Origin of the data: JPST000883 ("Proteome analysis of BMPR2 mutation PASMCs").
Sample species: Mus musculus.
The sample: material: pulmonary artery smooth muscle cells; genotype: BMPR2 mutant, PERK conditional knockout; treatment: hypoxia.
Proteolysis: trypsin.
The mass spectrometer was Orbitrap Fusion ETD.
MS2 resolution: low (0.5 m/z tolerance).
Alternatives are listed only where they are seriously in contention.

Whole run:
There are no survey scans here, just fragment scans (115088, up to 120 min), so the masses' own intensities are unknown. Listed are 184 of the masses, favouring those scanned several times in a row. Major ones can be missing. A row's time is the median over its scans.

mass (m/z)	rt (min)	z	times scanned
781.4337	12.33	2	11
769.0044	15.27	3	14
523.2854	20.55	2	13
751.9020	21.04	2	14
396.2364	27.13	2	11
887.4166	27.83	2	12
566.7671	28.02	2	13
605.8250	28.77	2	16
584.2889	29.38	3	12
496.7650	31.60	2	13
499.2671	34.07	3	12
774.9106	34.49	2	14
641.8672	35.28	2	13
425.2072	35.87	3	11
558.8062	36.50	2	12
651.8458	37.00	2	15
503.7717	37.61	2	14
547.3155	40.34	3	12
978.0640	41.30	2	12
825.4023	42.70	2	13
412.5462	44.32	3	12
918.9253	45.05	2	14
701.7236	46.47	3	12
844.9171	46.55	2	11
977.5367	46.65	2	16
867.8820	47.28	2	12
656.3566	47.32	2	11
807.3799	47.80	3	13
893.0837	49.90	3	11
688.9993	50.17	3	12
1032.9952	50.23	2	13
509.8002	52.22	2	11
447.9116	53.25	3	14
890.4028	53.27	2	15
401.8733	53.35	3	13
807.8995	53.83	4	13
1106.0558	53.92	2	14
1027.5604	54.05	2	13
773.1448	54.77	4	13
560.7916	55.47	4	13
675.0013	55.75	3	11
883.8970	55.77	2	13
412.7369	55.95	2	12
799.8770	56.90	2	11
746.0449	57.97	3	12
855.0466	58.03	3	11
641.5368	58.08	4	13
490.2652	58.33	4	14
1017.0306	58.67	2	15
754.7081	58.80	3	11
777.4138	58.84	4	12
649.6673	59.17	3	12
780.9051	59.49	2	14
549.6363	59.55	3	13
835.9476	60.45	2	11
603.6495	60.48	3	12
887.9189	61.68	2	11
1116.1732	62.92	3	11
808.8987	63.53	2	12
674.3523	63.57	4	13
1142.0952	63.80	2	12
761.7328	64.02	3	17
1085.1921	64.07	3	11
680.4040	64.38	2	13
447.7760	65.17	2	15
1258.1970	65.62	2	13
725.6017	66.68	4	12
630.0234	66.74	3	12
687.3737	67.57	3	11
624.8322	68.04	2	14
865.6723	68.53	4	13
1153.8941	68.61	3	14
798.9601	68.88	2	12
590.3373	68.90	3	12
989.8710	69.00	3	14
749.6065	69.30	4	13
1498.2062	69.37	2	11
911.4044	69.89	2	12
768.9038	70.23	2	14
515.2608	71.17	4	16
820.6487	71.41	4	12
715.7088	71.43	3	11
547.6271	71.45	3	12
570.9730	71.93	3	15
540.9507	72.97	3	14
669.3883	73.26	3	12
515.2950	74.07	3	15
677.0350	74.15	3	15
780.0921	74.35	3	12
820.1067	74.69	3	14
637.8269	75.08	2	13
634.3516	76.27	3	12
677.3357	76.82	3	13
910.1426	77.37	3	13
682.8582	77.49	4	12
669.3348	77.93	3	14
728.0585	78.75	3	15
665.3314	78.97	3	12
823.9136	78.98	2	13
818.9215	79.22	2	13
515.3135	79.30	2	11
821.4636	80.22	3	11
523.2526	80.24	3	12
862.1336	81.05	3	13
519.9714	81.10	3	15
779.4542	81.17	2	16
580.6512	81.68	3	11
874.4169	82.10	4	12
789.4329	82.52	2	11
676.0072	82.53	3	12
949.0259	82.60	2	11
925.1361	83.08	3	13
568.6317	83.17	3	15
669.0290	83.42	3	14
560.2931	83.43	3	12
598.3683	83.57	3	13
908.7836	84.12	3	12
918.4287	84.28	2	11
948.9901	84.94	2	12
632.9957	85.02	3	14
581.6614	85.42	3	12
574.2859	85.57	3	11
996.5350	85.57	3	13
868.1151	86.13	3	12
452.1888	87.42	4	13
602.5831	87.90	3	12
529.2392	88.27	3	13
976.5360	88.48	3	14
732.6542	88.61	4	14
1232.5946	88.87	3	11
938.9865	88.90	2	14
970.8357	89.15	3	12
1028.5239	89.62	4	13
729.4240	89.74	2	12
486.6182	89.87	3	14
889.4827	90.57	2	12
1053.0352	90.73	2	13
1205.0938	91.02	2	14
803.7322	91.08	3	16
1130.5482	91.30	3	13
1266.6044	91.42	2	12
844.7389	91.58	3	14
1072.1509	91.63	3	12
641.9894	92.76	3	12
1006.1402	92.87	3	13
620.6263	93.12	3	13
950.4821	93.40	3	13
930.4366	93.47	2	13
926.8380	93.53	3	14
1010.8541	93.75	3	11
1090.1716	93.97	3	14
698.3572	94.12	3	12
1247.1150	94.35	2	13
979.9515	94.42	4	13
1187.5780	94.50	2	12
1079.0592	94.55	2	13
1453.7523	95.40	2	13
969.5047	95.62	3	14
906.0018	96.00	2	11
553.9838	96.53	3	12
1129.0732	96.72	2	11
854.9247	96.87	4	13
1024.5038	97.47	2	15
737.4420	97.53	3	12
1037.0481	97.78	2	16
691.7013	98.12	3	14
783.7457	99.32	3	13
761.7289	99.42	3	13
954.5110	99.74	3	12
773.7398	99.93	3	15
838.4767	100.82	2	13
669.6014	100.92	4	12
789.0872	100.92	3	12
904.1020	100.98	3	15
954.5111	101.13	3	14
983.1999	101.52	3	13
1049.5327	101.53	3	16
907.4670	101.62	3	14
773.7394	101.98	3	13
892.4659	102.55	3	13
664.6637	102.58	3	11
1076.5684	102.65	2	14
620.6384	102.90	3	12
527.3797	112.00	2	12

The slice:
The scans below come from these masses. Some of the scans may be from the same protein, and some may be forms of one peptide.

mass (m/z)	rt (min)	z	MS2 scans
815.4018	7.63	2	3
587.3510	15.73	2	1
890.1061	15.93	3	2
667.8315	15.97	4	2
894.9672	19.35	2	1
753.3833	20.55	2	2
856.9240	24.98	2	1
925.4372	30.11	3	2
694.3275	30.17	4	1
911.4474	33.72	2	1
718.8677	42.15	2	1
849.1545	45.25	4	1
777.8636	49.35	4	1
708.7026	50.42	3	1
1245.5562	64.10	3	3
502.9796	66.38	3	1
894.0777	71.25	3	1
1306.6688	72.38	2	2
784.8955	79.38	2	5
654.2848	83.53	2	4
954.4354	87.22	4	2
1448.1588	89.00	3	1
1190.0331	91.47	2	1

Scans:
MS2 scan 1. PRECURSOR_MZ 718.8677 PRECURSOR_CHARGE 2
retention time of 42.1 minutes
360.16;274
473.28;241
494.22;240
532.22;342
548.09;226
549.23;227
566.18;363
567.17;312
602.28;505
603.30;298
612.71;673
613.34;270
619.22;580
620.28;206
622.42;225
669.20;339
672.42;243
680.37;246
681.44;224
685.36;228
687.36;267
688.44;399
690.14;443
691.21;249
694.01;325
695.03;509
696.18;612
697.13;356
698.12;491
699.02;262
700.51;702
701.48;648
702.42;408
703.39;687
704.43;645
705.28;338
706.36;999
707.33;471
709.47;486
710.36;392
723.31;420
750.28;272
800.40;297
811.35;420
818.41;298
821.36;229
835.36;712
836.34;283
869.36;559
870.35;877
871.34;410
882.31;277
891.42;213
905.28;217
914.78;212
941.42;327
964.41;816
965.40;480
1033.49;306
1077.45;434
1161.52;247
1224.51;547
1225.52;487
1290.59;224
Call: IVFLEESSQQEK (near certain)
Fragment annotation:
532.22: y4
619.22: y5
706.36: y6
835.36: y7
964.41: y8
1077.45: y9
1224.51: y10
612.71: y10 2+
360.16: b3
473.28: b4
602.28: b5
818.41: b7
905.28: b8
1033.49: b9
1161.52: b10
1290.59: b11
800.40: b7-H2O
620.28: y5 isotope
707.33: y6 isotope
836.34: y7 isotope
965.40: y8 isotope
1225.52: y10 isotope

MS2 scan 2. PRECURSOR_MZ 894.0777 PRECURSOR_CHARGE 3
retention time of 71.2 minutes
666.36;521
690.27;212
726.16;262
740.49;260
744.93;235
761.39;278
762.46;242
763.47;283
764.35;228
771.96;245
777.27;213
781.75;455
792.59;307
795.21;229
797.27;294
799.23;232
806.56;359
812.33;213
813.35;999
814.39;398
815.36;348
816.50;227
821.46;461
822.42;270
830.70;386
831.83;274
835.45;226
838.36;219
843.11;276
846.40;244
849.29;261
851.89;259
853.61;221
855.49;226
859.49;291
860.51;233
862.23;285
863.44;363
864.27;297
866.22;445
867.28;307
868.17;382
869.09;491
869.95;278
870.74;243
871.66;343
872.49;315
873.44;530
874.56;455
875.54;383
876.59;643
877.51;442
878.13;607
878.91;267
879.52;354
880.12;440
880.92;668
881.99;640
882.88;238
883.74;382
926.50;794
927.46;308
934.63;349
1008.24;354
Call: AVDFQEAQSYADDNSLLFMETSAK (toss-up)
Fragment annotation:
666.36: y6
813.35: y7
926.50: y8
690.27: b6
761.39: b7
821.46: b15 2+
878.13: b16 2+
934.63: b17 2+
1008.24: b18 2+
814.39: y7 isotope
927.46: y8 isotope

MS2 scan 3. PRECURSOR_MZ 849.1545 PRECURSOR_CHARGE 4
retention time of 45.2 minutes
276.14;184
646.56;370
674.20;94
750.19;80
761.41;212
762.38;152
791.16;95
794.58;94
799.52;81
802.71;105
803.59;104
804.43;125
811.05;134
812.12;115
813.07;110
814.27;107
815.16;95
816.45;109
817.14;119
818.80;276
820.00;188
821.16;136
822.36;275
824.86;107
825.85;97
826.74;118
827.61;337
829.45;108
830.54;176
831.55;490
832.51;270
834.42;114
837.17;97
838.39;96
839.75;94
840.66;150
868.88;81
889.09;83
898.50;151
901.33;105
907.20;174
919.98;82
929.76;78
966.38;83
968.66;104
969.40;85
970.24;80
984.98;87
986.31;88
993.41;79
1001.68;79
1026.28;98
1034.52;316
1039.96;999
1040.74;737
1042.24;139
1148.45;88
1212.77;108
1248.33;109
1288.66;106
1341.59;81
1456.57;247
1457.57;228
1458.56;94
Call: QRWTYYQAEDDPGREQTGLEAHSLGLDTR as its M+1 isotope (very likely)
Fragment annotation:
276.14: y2
761.41: y7
898.50: y8
646.56: y18 3+
1341.59: b10
1456.57: b11
1212.77: b20 2+
1001.68: b26 3+
1039.96: b27 3+
1148.45: y21 2+ or b19 2+
1248.33: y23 2+ or b21 2+
1457.57: b11 isotope

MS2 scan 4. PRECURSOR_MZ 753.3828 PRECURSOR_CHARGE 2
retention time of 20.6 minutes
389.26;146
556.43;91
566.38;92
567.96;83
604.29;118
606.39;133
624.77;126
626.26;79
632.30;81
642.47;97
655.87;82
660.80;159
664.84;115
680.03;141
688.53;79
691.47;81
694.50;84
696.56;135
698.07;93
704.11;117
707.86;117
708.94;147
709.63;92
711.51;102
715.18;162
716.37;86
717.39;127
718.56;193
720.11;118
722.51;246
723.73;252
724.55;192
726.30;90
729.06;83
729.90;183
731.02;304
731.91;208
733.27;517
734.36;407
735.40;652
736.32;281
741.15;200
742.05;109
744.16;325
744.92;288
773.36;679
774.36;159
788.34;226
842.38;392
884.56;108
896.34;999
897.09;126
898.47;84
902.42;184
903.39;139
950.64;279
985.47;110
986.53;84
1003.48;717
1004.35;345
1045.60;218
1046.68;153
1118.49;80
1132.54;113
Call: GGPYKTEPATDLTR (near certain)
Fragment annotation:
389.26: y3
773.36: y7
902.42: y8
1003.48: y9
566.38: y10 2+
696.56: y12 2+
604.29: b6
733.27: b7
985.47: b10-NH3 or y9-H2O
744.16: precursor-H2O 2+
774.36: y7 isotope
1004.35: y9 isotope

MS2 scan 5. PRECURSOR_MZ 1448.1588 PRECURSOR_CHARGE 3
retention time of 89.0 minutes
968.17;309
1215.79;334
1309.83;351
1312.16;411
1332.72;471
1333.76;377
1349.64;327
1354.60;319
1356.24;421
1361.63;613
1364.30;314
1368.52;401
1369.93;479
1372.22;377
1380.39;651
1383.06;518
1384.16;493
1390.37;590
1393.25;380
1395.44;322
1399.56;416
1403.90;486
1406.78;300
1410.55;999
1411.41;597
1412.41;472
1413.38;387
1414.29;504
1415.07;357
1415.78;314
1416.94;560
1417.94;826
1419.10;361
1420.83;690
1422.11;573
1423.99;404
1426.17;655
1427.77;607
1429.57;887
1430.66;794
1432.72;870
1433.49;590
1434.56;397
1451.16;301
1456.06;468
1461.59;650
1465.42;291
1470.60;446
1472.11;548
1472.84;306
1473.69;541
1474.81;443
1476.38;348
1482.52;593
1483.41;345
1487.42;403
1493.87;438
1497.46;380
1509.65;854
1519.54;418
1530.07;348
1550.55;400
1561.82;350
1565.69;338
Call: IKLAQTFQVLSTFMFVLTLLSLTYRPLLPSSQDTPSKR as its M+2 isotope (long shot)
Fragment annotation:
1215.79: y11
1380.39: b24 2+

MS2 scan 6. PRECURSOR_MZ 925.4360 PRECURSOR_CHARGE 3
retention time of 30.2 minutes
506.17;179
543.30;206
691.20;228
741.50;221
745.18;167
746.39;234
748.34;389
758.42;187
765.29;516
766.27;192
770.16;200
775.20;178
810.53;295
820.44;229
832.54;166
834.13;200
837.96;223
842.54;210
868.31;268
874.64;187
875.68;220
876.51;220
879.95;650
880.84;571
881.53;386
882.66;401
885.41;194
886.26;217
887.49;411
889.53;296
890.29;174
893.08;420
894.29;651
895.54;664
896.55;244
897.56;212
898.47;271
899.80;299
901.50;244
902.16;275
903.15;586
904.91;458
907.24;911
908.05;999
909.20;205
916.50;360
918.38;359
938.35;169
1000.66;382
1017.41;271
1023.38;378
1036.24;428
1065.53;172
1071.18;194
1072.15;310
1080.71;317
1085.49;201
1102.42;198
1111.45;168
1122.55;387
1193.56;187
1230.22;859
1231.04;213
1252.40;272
Call: WESDDAASQTGHGVSTQVGLGGQPHPR (near certain)
Fragment annotation:
506.17: y4
748.34: y7
918.38: y9
1017.41: y10
543.30: y16 3+
842.54: y17 2+
893.08: y18 2+
1000.66: y20 2+
1036.24: y21 2+
1230.22: y25 2+
775.20: b7
765.29: b15 2+
1071.18: b22 2+
1252.40: b25 2+
901.50: y9-NH3
691.20: y6 or y21 3+

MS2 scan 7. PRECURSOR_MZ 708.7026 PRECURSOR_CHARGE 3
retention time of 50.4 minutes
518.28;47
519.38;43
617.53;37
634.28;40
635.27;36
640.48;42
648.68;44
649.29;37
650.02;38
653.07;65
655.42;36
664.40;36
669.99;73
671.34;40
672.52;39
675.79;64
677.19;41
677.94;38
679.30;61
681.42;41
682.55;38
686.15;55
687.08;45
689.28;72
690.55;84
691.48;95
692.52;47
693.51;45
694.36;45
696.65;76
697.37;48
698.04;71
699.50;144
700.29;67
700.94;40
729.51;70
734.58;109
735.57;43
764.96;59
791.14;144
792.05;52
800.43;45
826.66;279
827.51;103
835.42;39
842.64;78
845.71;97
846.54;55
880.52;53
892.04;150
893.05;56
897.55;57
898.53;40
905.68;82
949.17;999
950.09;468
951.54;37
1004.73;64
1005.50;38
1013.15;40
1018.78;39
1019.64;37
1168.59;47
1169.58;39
Call: VQNMALYADVSGKQFPVTR (near certain)
Fragment annotation:
734.58: y13 2+
791.14: y14 2+
826.66: y15 2+
892.04: y16 2+
949.17: y17 2+

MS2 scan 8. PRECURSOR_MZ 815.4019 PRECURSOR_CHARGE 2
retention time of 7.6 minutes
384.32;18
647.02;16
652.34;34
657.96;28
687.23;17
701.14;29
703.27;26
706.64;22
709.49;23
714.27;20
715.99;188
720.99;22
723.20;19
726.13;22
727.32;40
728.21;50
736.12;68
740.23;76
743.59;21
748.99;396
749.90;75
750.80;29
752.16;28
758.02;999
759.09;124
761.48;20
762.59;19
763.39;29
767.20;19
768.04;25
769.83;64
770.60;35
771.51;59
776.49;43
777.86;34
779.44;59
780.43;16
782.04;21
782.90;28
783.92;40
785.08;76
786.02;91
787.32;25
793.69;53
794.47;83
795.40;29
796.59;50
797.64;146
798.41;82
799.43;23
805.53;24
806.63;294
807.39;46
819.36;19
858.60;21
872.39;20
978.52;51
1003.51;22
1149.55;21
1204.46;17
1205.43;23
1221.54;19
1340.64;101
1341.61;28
Call: LRRPEGASNETERD (near certain)
Fragment annotation:
978.52: y9
652.34: b5
709.49: b6
1340.64: b12
748.99: b13 2+
806.63: precursor-H2O 2+
1341.61: b12 isotope

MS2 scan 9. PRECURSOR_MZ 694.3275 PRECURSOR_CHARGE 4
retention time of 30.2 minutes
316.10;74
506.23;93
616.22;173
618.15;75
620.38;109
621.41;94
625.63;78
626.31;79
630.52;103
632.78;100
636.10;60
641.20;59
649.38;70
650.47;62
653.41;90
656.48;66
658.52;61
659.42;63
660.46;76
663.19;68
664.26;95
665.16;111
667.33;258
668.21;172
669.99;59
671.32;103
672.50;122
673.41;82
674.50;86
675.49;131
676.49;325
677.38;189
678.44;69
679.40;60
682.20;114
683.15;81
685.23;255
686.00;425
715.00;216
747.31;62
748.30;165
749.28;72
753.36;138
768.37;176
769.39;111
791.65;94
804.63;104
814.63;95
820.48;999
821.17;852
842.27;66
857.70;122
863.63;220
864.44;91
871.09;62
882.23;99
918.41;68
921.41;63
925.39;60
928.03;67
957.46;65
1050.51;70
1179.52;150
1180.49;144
Same neutral mass as scan 6, at another charge and at about the same time. Recurring here: that scan's y4, y7 and y9.
Call: WESDDAASQTGHGVSTQVGLGGQPHPR (very likely)
Fragment annotation:
506.23: y4
748.30: y7
918.41: y9
667.33: y13 2+
715.00: y22 3+
753.36: y23 3+
791.65: y24 3+
820.48: y25 3+
863.63: y26 3+
316.10: b2
658.52: y13-H2O 2+
749.28: y7 isotope

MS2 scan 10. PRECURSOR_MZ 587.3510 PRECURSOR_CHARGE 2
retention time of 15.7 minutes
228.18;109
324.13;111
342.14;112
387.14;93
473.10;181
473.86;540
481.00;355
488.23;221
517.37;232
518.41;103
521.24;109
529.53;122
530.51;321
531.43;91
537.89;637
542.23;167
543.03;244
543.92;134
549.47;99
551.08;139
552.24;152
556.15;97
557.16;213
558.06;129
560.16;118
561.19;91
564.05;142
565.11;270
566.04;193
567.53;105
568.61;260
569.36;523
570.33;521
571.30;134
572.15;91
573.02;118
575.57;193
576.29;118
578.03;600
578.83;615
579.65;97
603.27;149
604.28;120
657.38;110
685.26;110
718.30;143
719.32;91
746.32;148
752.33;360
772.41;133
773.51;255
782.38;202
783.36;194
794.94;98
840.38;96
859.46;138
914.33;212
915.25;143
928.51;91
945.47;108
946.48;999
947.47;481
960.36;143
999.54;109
Call: VKSLNDITKR (near certain)
Fragment annotation:
517.37: y4
746.32: y6
859.46: y7
946.48: y8
473.86: y8 2+
537.89: y9 2+
228.18: b2
542.23: b5
657.38: b6
999.54: b9
928.51: y8-H2O
752.33: b7-H2O
578.03: precursor-H2O 2+
518.41: y4 isotope
947.47: y8 isotope

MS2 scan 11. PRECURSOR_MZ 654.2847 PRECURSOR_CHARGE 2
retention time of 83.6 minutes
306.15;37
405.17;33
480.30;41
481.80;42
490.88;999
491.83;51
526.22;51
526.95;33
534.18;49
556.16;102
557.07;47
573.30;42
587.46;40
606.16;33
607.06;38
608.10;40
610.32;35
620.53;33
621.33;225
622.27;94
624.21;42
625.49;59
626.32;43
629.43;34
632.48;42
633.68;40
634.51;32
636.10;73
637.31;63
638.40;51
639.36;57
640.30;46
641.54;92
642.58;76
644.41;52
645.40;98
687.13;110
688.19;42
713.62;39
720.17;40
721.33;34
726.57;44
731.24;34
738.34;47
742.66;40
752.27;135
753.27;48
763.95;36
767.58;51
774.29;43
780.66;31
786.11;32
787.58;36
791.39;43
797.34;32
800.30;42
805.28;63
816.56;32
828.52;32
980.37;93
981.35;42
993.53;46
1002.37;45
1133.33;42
Call: none found

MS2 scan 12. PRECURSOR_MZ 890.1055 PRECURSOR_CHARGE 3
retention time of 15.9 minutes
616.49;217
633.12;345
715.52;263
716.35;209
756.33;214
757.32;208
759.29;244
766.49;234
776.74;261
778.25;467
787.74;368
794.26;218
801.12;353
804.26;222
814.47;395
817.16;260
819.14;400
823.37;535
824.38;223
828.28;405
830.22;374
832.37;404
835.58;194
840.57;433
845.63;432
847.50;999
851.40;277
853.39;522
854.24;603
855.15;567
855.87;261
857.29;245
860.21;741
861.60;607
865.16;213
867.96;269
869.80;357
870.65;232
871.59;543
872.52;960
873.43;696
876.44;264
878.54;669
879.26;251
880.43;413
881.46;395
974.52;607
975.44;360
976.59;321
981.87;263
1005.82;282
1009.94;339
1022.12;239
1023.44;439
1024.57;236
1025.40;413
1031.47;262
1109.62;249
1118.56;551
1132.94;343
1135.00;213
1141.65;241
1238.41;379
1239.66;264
Call: ANQHTVKEDAGSPSQGSPETMQLKK (very likely)
Fragment annotation:
974.52: y8
1118.56: y10
759.29: y14 2+
787.74: y15 2+
823.37: y16 2+
1009.94: y19 2+
1109.62: y21 2+
1023.44: b9
1238.41: b12
804.26: b16 2+
975.44: y8 isotope
1024.57: b9 isotope

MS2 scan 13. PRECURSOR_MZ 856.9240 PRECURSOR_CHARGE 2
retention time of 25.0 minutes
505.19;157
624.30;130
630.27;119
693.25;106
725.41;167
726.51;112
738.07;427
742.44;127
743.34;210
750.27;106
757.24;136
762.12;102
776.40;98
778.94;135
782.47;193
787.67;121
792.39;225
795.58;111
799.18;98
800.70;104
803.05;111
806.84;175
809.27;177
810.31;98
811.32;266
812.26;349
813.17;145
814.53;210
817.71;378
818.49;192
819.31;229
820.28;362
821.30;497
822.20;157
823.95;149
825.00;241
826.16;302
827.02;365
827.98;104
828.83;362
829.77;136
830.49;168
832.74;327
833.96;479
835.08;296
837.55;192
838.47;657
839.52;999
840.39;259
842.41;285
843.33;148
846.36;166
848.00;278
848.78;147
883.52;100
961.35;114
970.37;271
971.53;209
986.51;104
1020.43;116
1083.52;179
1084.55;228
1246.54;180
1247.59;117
Call: THDLYIQSHISENR (near certain)
Fragment annotation:
505.19: y4
842.41: y7
970.37: y8
1083.52: y9
1246.54: y10
738.07: y12 2+
630.27: b5
743.34: b6
725.41: b6-H2O
848.00: precursor-H2O 2+
843.33: y7 isotope
971.53: y8 isotope
1247.59: y10 isotope

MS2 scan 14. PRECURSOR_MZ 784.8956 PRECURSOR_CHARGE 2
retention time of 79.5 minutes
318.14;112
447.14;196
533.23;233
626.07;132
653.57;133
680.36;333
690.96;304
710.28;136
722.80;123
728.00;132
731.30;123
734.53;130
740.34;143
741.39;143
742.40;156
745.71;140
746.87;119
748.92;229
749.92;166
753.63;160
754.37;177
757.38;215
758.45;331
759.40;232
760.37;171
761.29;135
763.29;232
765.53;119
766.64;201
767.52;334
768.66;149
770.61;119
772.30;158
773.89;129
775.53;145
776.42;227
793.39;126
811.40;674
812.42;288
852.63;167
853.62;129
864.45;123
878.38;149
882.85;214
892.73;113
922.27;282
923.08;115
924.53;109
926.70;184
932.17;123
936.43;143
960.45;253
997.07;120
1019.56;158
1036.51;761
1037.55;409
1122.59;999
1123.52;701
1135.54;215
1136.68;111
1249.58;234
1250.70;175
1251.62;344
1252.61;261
Call: TSMNVNEIFMAIAK (very likely) / TAM(ox)NVNEIFMAIAK (long shot)
Fragment annotation for the first candidate:
680.36: y6
793.39: y7
1036.51: y9
1135.54: y10
1249.58: y11
690.96: y12 2+
734.53: y13 2+
533.23: b5 or y5
1037.55: y9 isotope
1136.68: y10 isotope
1250.70: y11 isotope

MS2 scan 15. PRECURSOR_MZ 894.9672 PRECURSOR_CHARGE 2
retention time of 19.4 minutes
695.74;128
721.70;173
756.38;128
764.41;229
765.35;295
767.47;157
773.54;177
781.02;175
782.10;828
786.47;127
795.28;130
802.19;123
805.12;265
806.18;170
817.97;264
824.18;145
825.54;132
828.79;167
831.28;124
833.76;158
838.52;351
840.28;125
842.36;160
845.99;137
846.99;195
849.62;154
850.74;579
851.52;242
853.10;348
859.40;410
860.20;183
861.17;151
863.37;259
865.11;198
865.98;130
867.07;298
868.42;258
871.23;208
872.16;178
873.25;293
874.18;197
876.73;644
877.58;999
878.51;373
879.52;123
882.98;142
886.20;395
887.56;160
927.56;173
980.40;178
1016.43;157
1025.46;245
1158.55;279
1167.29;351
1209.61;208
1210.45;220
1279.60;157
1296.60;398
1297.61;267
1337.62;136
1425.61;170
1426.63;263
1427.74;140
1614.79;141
Call: ILHESTQTDKALYNR (near certain)
Fragment annotation:
764.41: y6
980.40: y8
1209.61: y10
1296.60: y11
1425.61: y12
782.10: y13 2+
838.52: y14 2+
1025.46: b9
1337.62: b12
1614.79: b14
1279.60: y11-NH3
886.20: precursor-H2O 2+
1297.61: y11 isotope

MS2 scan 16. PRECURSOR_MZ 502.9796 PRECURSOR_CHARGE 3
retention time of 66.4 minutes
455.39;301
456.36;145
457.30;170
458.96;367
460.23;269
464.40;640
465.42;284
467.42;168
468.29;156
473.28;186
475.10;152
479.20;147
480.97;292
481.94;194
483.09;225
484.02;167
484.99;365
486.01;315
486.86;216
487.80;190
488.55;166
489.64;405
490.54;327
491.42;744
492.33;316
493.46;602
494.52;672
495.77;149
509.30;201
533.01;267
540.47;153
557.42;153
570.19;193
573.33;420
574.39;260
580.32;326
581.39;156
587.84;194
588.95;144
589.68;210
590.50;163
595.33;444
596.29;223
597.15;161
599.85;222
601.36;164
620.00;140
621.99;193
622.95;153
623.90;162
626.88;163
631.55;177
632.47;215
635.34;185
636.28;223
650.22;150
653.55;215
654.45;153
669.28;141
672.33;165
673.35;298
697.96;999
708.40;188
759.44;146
Call: GPAALVAPASVITIVK (very likely)
Fragment annotation:
460.23: y4
573.33: y5
672.33: y6
759.44: y7
464.40: y9 2+
509.30: b6
580.32: b7
631.55: b14 2+
581.39: b7 isotope

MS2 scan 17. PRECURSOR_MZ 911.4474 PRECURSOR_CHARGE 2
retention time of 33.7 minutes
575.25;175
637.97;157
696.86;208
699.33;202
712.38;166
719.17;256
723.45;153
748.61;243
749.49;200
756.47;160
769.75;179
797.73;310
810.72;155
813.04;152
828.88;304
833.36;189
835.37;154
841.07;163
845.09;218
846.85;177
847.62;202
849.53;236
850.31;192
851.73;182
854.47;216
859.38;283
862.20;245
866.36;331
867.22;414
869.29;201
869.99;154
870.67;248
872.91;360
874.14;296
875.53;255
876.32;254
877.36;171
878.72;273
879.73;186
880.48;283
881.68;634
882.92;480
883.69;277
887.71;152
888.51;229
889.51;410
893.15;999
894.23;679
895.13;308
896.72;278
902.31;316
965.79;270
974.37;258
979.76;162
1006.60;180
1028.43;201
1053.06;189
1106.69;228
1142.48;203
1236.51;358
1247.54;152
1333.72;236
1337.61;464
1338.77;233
Call: GAVASVTFDDFHKNSAR (near certain)
Fragment annotation:
575.25: y5
712.38: y6
859.38: y7
974.37: y8
1236.51: y10
1337.61: y11
797.73: y14 2+
847.62: y15 2+
1247.54: b12
902.31: precursor-H2O 2+
1338.77: y11 isotope

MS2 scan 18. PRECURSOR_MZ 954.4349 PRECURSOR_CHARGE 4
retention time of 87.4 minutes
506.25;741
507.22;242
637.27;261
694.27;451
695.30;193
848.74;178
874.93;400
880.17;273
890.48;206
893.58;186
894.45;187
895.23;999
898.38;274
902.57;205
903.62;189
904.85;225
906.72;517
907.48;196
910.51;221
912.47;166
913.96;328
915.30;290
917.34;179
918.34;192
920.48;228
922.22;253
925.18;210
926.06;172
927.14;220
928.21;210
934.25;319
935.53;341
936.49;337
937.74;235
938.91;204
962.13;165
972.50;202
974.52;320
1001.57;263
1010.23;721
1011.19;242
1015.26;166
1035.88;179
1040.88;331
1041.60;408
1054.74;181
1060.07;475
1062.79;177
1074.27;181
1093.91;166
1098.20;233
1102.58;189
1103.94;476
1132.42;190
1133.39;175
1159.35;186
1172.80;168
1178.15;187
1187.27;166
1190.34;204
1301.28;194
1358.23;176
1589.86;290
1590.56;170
Call: GSDWLGDQDAIHYMTEQAPASVVELENYGMPFSR as its M+1 isotope (very likely)
Fragment annotation:
506.25: y4
637.27: y5
694.27: y6
898.38: y16 2+
934.25: y17 2+
1062.79: y19 2+
910.51: b16 2+
1010.23: b18 2+
1093.91: b20 2+
1187.27: b22 2+
1301.28: b24 2+
974.52: b17 2+ or b9
507.22: y4 isotope
695.30: y6 isotope

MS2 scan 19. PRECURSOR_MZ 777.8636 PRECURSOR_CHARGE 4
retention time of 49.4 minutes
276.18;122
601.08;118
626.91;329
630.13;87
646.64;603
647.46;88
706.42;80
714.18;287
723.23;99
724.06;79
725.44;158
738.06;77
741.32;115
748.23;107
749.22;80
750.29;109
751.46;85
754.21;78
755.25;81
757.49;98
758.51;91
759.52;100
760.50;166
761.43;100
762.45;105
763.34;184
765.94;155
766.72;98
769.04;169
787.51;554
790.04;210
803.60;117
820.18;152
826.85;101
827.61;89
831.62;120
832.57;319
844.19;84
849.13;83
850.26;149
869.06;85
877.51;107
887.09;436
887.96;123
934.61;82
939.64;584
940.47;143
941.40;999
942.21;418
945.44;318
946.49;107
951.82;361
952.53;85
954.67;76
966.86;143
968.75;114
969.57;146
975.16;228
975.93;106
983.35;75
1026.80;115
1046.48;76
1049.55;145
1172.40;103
Call: WTYYQAEDDPGREQTGLEAHSLGLDTR (near certain)
Fragment annotation:
276.18: y2
969.57: y9
646.64: y18 3+
1026.80: y19 2+
723.23: y20 3+
790.04: y22 3+
832.57: y23 3+
887.09: y24 3+
941.40: y25 3+
1172.40: b9
850.26: b22 3+
945.44: b25 3+
952.53: y9-NH3

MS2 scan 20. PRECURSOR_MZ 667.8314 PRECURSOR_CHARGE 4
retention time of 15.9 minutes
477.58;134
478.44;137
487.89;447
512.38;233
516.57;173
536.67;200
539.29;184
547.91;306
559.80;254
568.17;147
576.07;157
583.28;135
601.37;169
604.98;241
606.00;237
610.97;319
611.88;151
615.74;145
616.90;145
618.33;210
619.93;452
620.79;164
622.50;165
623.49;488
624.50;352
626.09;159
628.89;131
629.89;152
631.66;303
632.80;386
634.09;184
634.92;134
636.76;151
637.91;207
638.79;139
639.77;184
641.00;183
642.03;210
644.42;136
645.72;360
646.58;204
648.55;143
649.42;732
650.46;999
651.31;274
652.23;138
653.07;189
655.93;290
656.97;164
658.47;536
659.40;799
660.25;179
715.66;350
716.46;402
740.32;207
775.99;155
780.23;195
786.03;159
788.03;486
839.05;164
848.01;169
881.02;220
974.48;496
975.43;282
Call: ANQHTVKEDAGSPSQGSPETMQLKK (near certain)
Fragment annotation:
974.48: y8
487.89: y8 2+
788.03: y15 2+
881.02: y17 2+
547.91: b10 2+
619.93: b12 2+
775.99: b15 2+
848.01: b17 2+
975.43: y8 isotope

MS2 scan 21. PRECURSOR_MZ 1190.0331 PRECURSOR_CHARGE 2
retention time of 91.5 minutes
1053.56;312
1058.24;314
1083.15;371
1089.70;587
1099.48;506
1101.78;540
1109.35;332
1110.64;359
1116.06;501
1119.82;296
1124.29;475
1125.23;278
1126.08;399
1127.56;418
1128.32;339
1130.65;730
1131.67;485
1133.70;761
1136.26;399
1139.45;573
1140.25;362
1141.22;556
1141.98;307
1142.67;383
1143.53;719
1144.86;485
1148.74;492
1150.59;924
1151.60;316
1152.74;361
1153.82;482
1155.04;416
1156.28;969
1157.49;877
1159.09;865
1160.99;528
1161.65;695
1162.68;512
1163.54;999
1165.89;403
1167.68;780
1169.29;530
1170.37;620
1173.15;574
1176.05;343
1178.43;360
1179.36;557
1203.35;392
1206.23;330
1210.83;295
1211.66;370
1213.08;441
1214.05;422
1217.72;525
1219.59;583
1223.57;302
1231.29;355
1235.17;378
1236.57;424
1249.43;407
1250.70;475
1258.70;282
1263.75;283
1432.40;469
Call: DQSHNENEEDKVSSSSFRQR (toss-up)
Fragment annotation:
1053.56: y9

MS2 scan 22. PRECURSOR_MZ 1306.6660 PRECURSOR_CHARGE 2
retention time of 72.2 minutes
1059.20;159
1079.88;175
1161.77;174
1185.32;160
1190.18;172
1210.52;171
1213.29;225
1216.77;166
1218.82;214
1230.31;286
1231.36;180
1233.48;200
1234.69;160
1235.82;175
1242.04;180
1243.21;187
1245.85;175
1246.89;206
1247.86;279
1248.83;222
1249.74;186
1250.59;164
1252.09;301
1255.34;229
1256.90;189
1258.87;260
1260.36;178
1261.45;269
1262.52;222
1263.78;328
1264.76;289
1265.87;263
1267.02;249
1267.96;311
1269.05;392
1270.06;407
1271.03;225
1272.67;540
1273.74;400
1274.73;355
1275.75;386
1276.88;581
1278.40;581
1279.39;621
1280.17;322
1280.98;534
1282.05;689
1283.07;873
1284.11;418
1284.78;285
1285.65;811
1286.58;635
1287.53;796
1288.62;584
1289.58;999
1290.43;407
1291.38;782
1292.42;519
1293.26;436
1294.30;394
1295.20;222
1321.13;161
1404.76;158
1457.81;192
Call: unassigned

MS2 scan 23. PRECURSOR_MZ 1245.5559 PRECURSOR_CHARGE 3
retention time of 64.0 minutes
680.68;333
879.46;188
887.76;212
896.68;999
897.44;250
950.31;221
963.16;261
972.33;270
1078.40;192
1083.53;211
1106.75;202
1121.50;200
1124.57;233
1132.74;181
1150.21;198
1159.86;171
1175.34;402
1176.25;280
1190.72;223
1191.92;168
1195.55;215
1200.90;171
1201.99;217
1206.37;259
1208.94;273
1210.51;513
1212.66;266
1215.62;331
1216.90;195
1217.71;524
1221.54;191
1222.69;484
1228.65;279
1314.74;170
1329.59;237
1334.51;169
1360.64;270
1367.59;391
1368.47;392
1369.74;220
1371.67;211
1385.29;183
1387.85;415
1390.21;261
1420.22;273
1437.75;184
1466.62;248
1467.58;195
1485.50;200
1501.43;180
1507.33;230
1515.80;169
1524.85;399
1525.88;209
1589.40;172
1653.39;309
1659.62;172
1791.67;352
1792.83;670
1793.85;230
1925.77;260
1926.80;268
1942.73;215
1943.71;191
Call: QSVDGKAPLATGEDDDDEVPDLVENFDEASKNEAN as its M+1 isotope (long shot) / Q(deam)SVDGKAPLATGEDDDDEVPDLVENFDEASKNEAN (long shot)
Fragment annotation for the first candidate:
1124.57: y10
1367.59: y12
1466.62: y13
1791.67: y16
1524.85: y28 2+
1083.53: y30 3+
1369.74: b14
1942.73: b19
972.33: b19 2+
1078.40: b21 2+
1501.43: b28 2+
1221.54: y11-NH3
1515.80: y28-H2O 2+
879.46: b9-NH3
963.16: b19-H2O 2+
1175.34: b23-H2O 2+
896.68: b9 or y16 2+
1368.47: y12 isotope
1467.58: y13 isotope
1943.71: b19 isotope

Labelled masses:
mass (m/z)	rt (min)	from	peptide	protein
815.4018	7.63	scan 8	LRRPEGASNETERD	Pex14
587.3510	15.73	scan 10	VKSLNDITKR	Atp5po
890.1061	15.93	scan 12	ANQHTVKEDAGSPSQGSPETMQLKK	Slc7a6
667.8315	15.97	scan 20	ANQHTVKEDAGSPSQGSPETMQLKK	Slc7a6
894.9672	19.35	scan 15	ILHESTQTDKALYNR	Mthfd1l
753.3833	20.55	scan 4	GGPYKTEPATDLTR	Lss
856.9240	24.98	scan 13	THDLYIQSHISENR	Gda
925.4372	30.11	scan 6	WESDDAASQTGHGVSTQVGLGGQPHPR	Pkd2
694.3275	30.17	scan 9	WESDDAASQTGHGVSTQVGLGGQPHPR	Pkd2
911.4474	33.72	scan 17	GAVASVTFDDFHKNSAR	Mvp
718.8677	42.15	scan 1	IVFLEESSQQEK	Gda
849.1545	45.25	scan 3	QRWTYYQAEDDPGREQTGLEAHSLGLDTR as its M+1 isotope	Lss
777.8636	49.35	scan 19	WTYYQAEDDPGREQTGLEAHSLGLDTR	Lss
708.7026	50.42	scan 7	VQNMALYADVSGKQFPVTR	Ssr4
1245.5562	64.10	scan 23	QSVDGKAPLATGEDDDDEVPDLVENFDEASKNEAN as its M+1 isotope (only a guess)	Btf3, if the peptide is right
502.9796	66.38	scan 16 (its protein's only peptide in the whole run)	GPAALVAPASVITIVK	Maff (rests on one peptide)
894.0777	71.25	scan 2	AVDFQEAQSYADDNSLLFMETSAK (uncertain)	Rab5a, if the peptide is right
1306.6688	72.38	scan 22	unknown	-
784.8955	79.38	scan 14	TSMNVNEIFMAIAK	Rab5a
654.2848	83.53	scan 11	unknown	-
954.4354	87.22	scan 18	GSDWLGDQDAIHYMTEQAPASVVELENYGMPFSR as its M+1 isotope	Sdha
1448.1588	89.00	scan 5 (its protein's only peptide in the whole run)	IKLAQTFQVLSTFMFVLTLLSLTYRPLLPSSQDTPSKR as its M+2 isotope (only a guess)	Slc16a2, if the peptide is right (rests on one peptide)
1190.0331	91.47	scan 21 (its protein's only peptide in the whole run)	DQSHNENEEDKVSSSSFRQR (uncertain)	Coasy, if the peptide is right (rests on one peptide)

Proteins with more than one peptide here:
- Scans 1 and 13: 2 peptides of Guanine deaminase (Gda, Q9R111). These scans cover residues 42-53 and 232-245 of its 454 residues.
- Scans 3, 4 and 19: 3 peptides of Lanosterol synthase (Lss, Q8BLN5). These scans cover residues 11-24 and 34-62 of its 733 residues.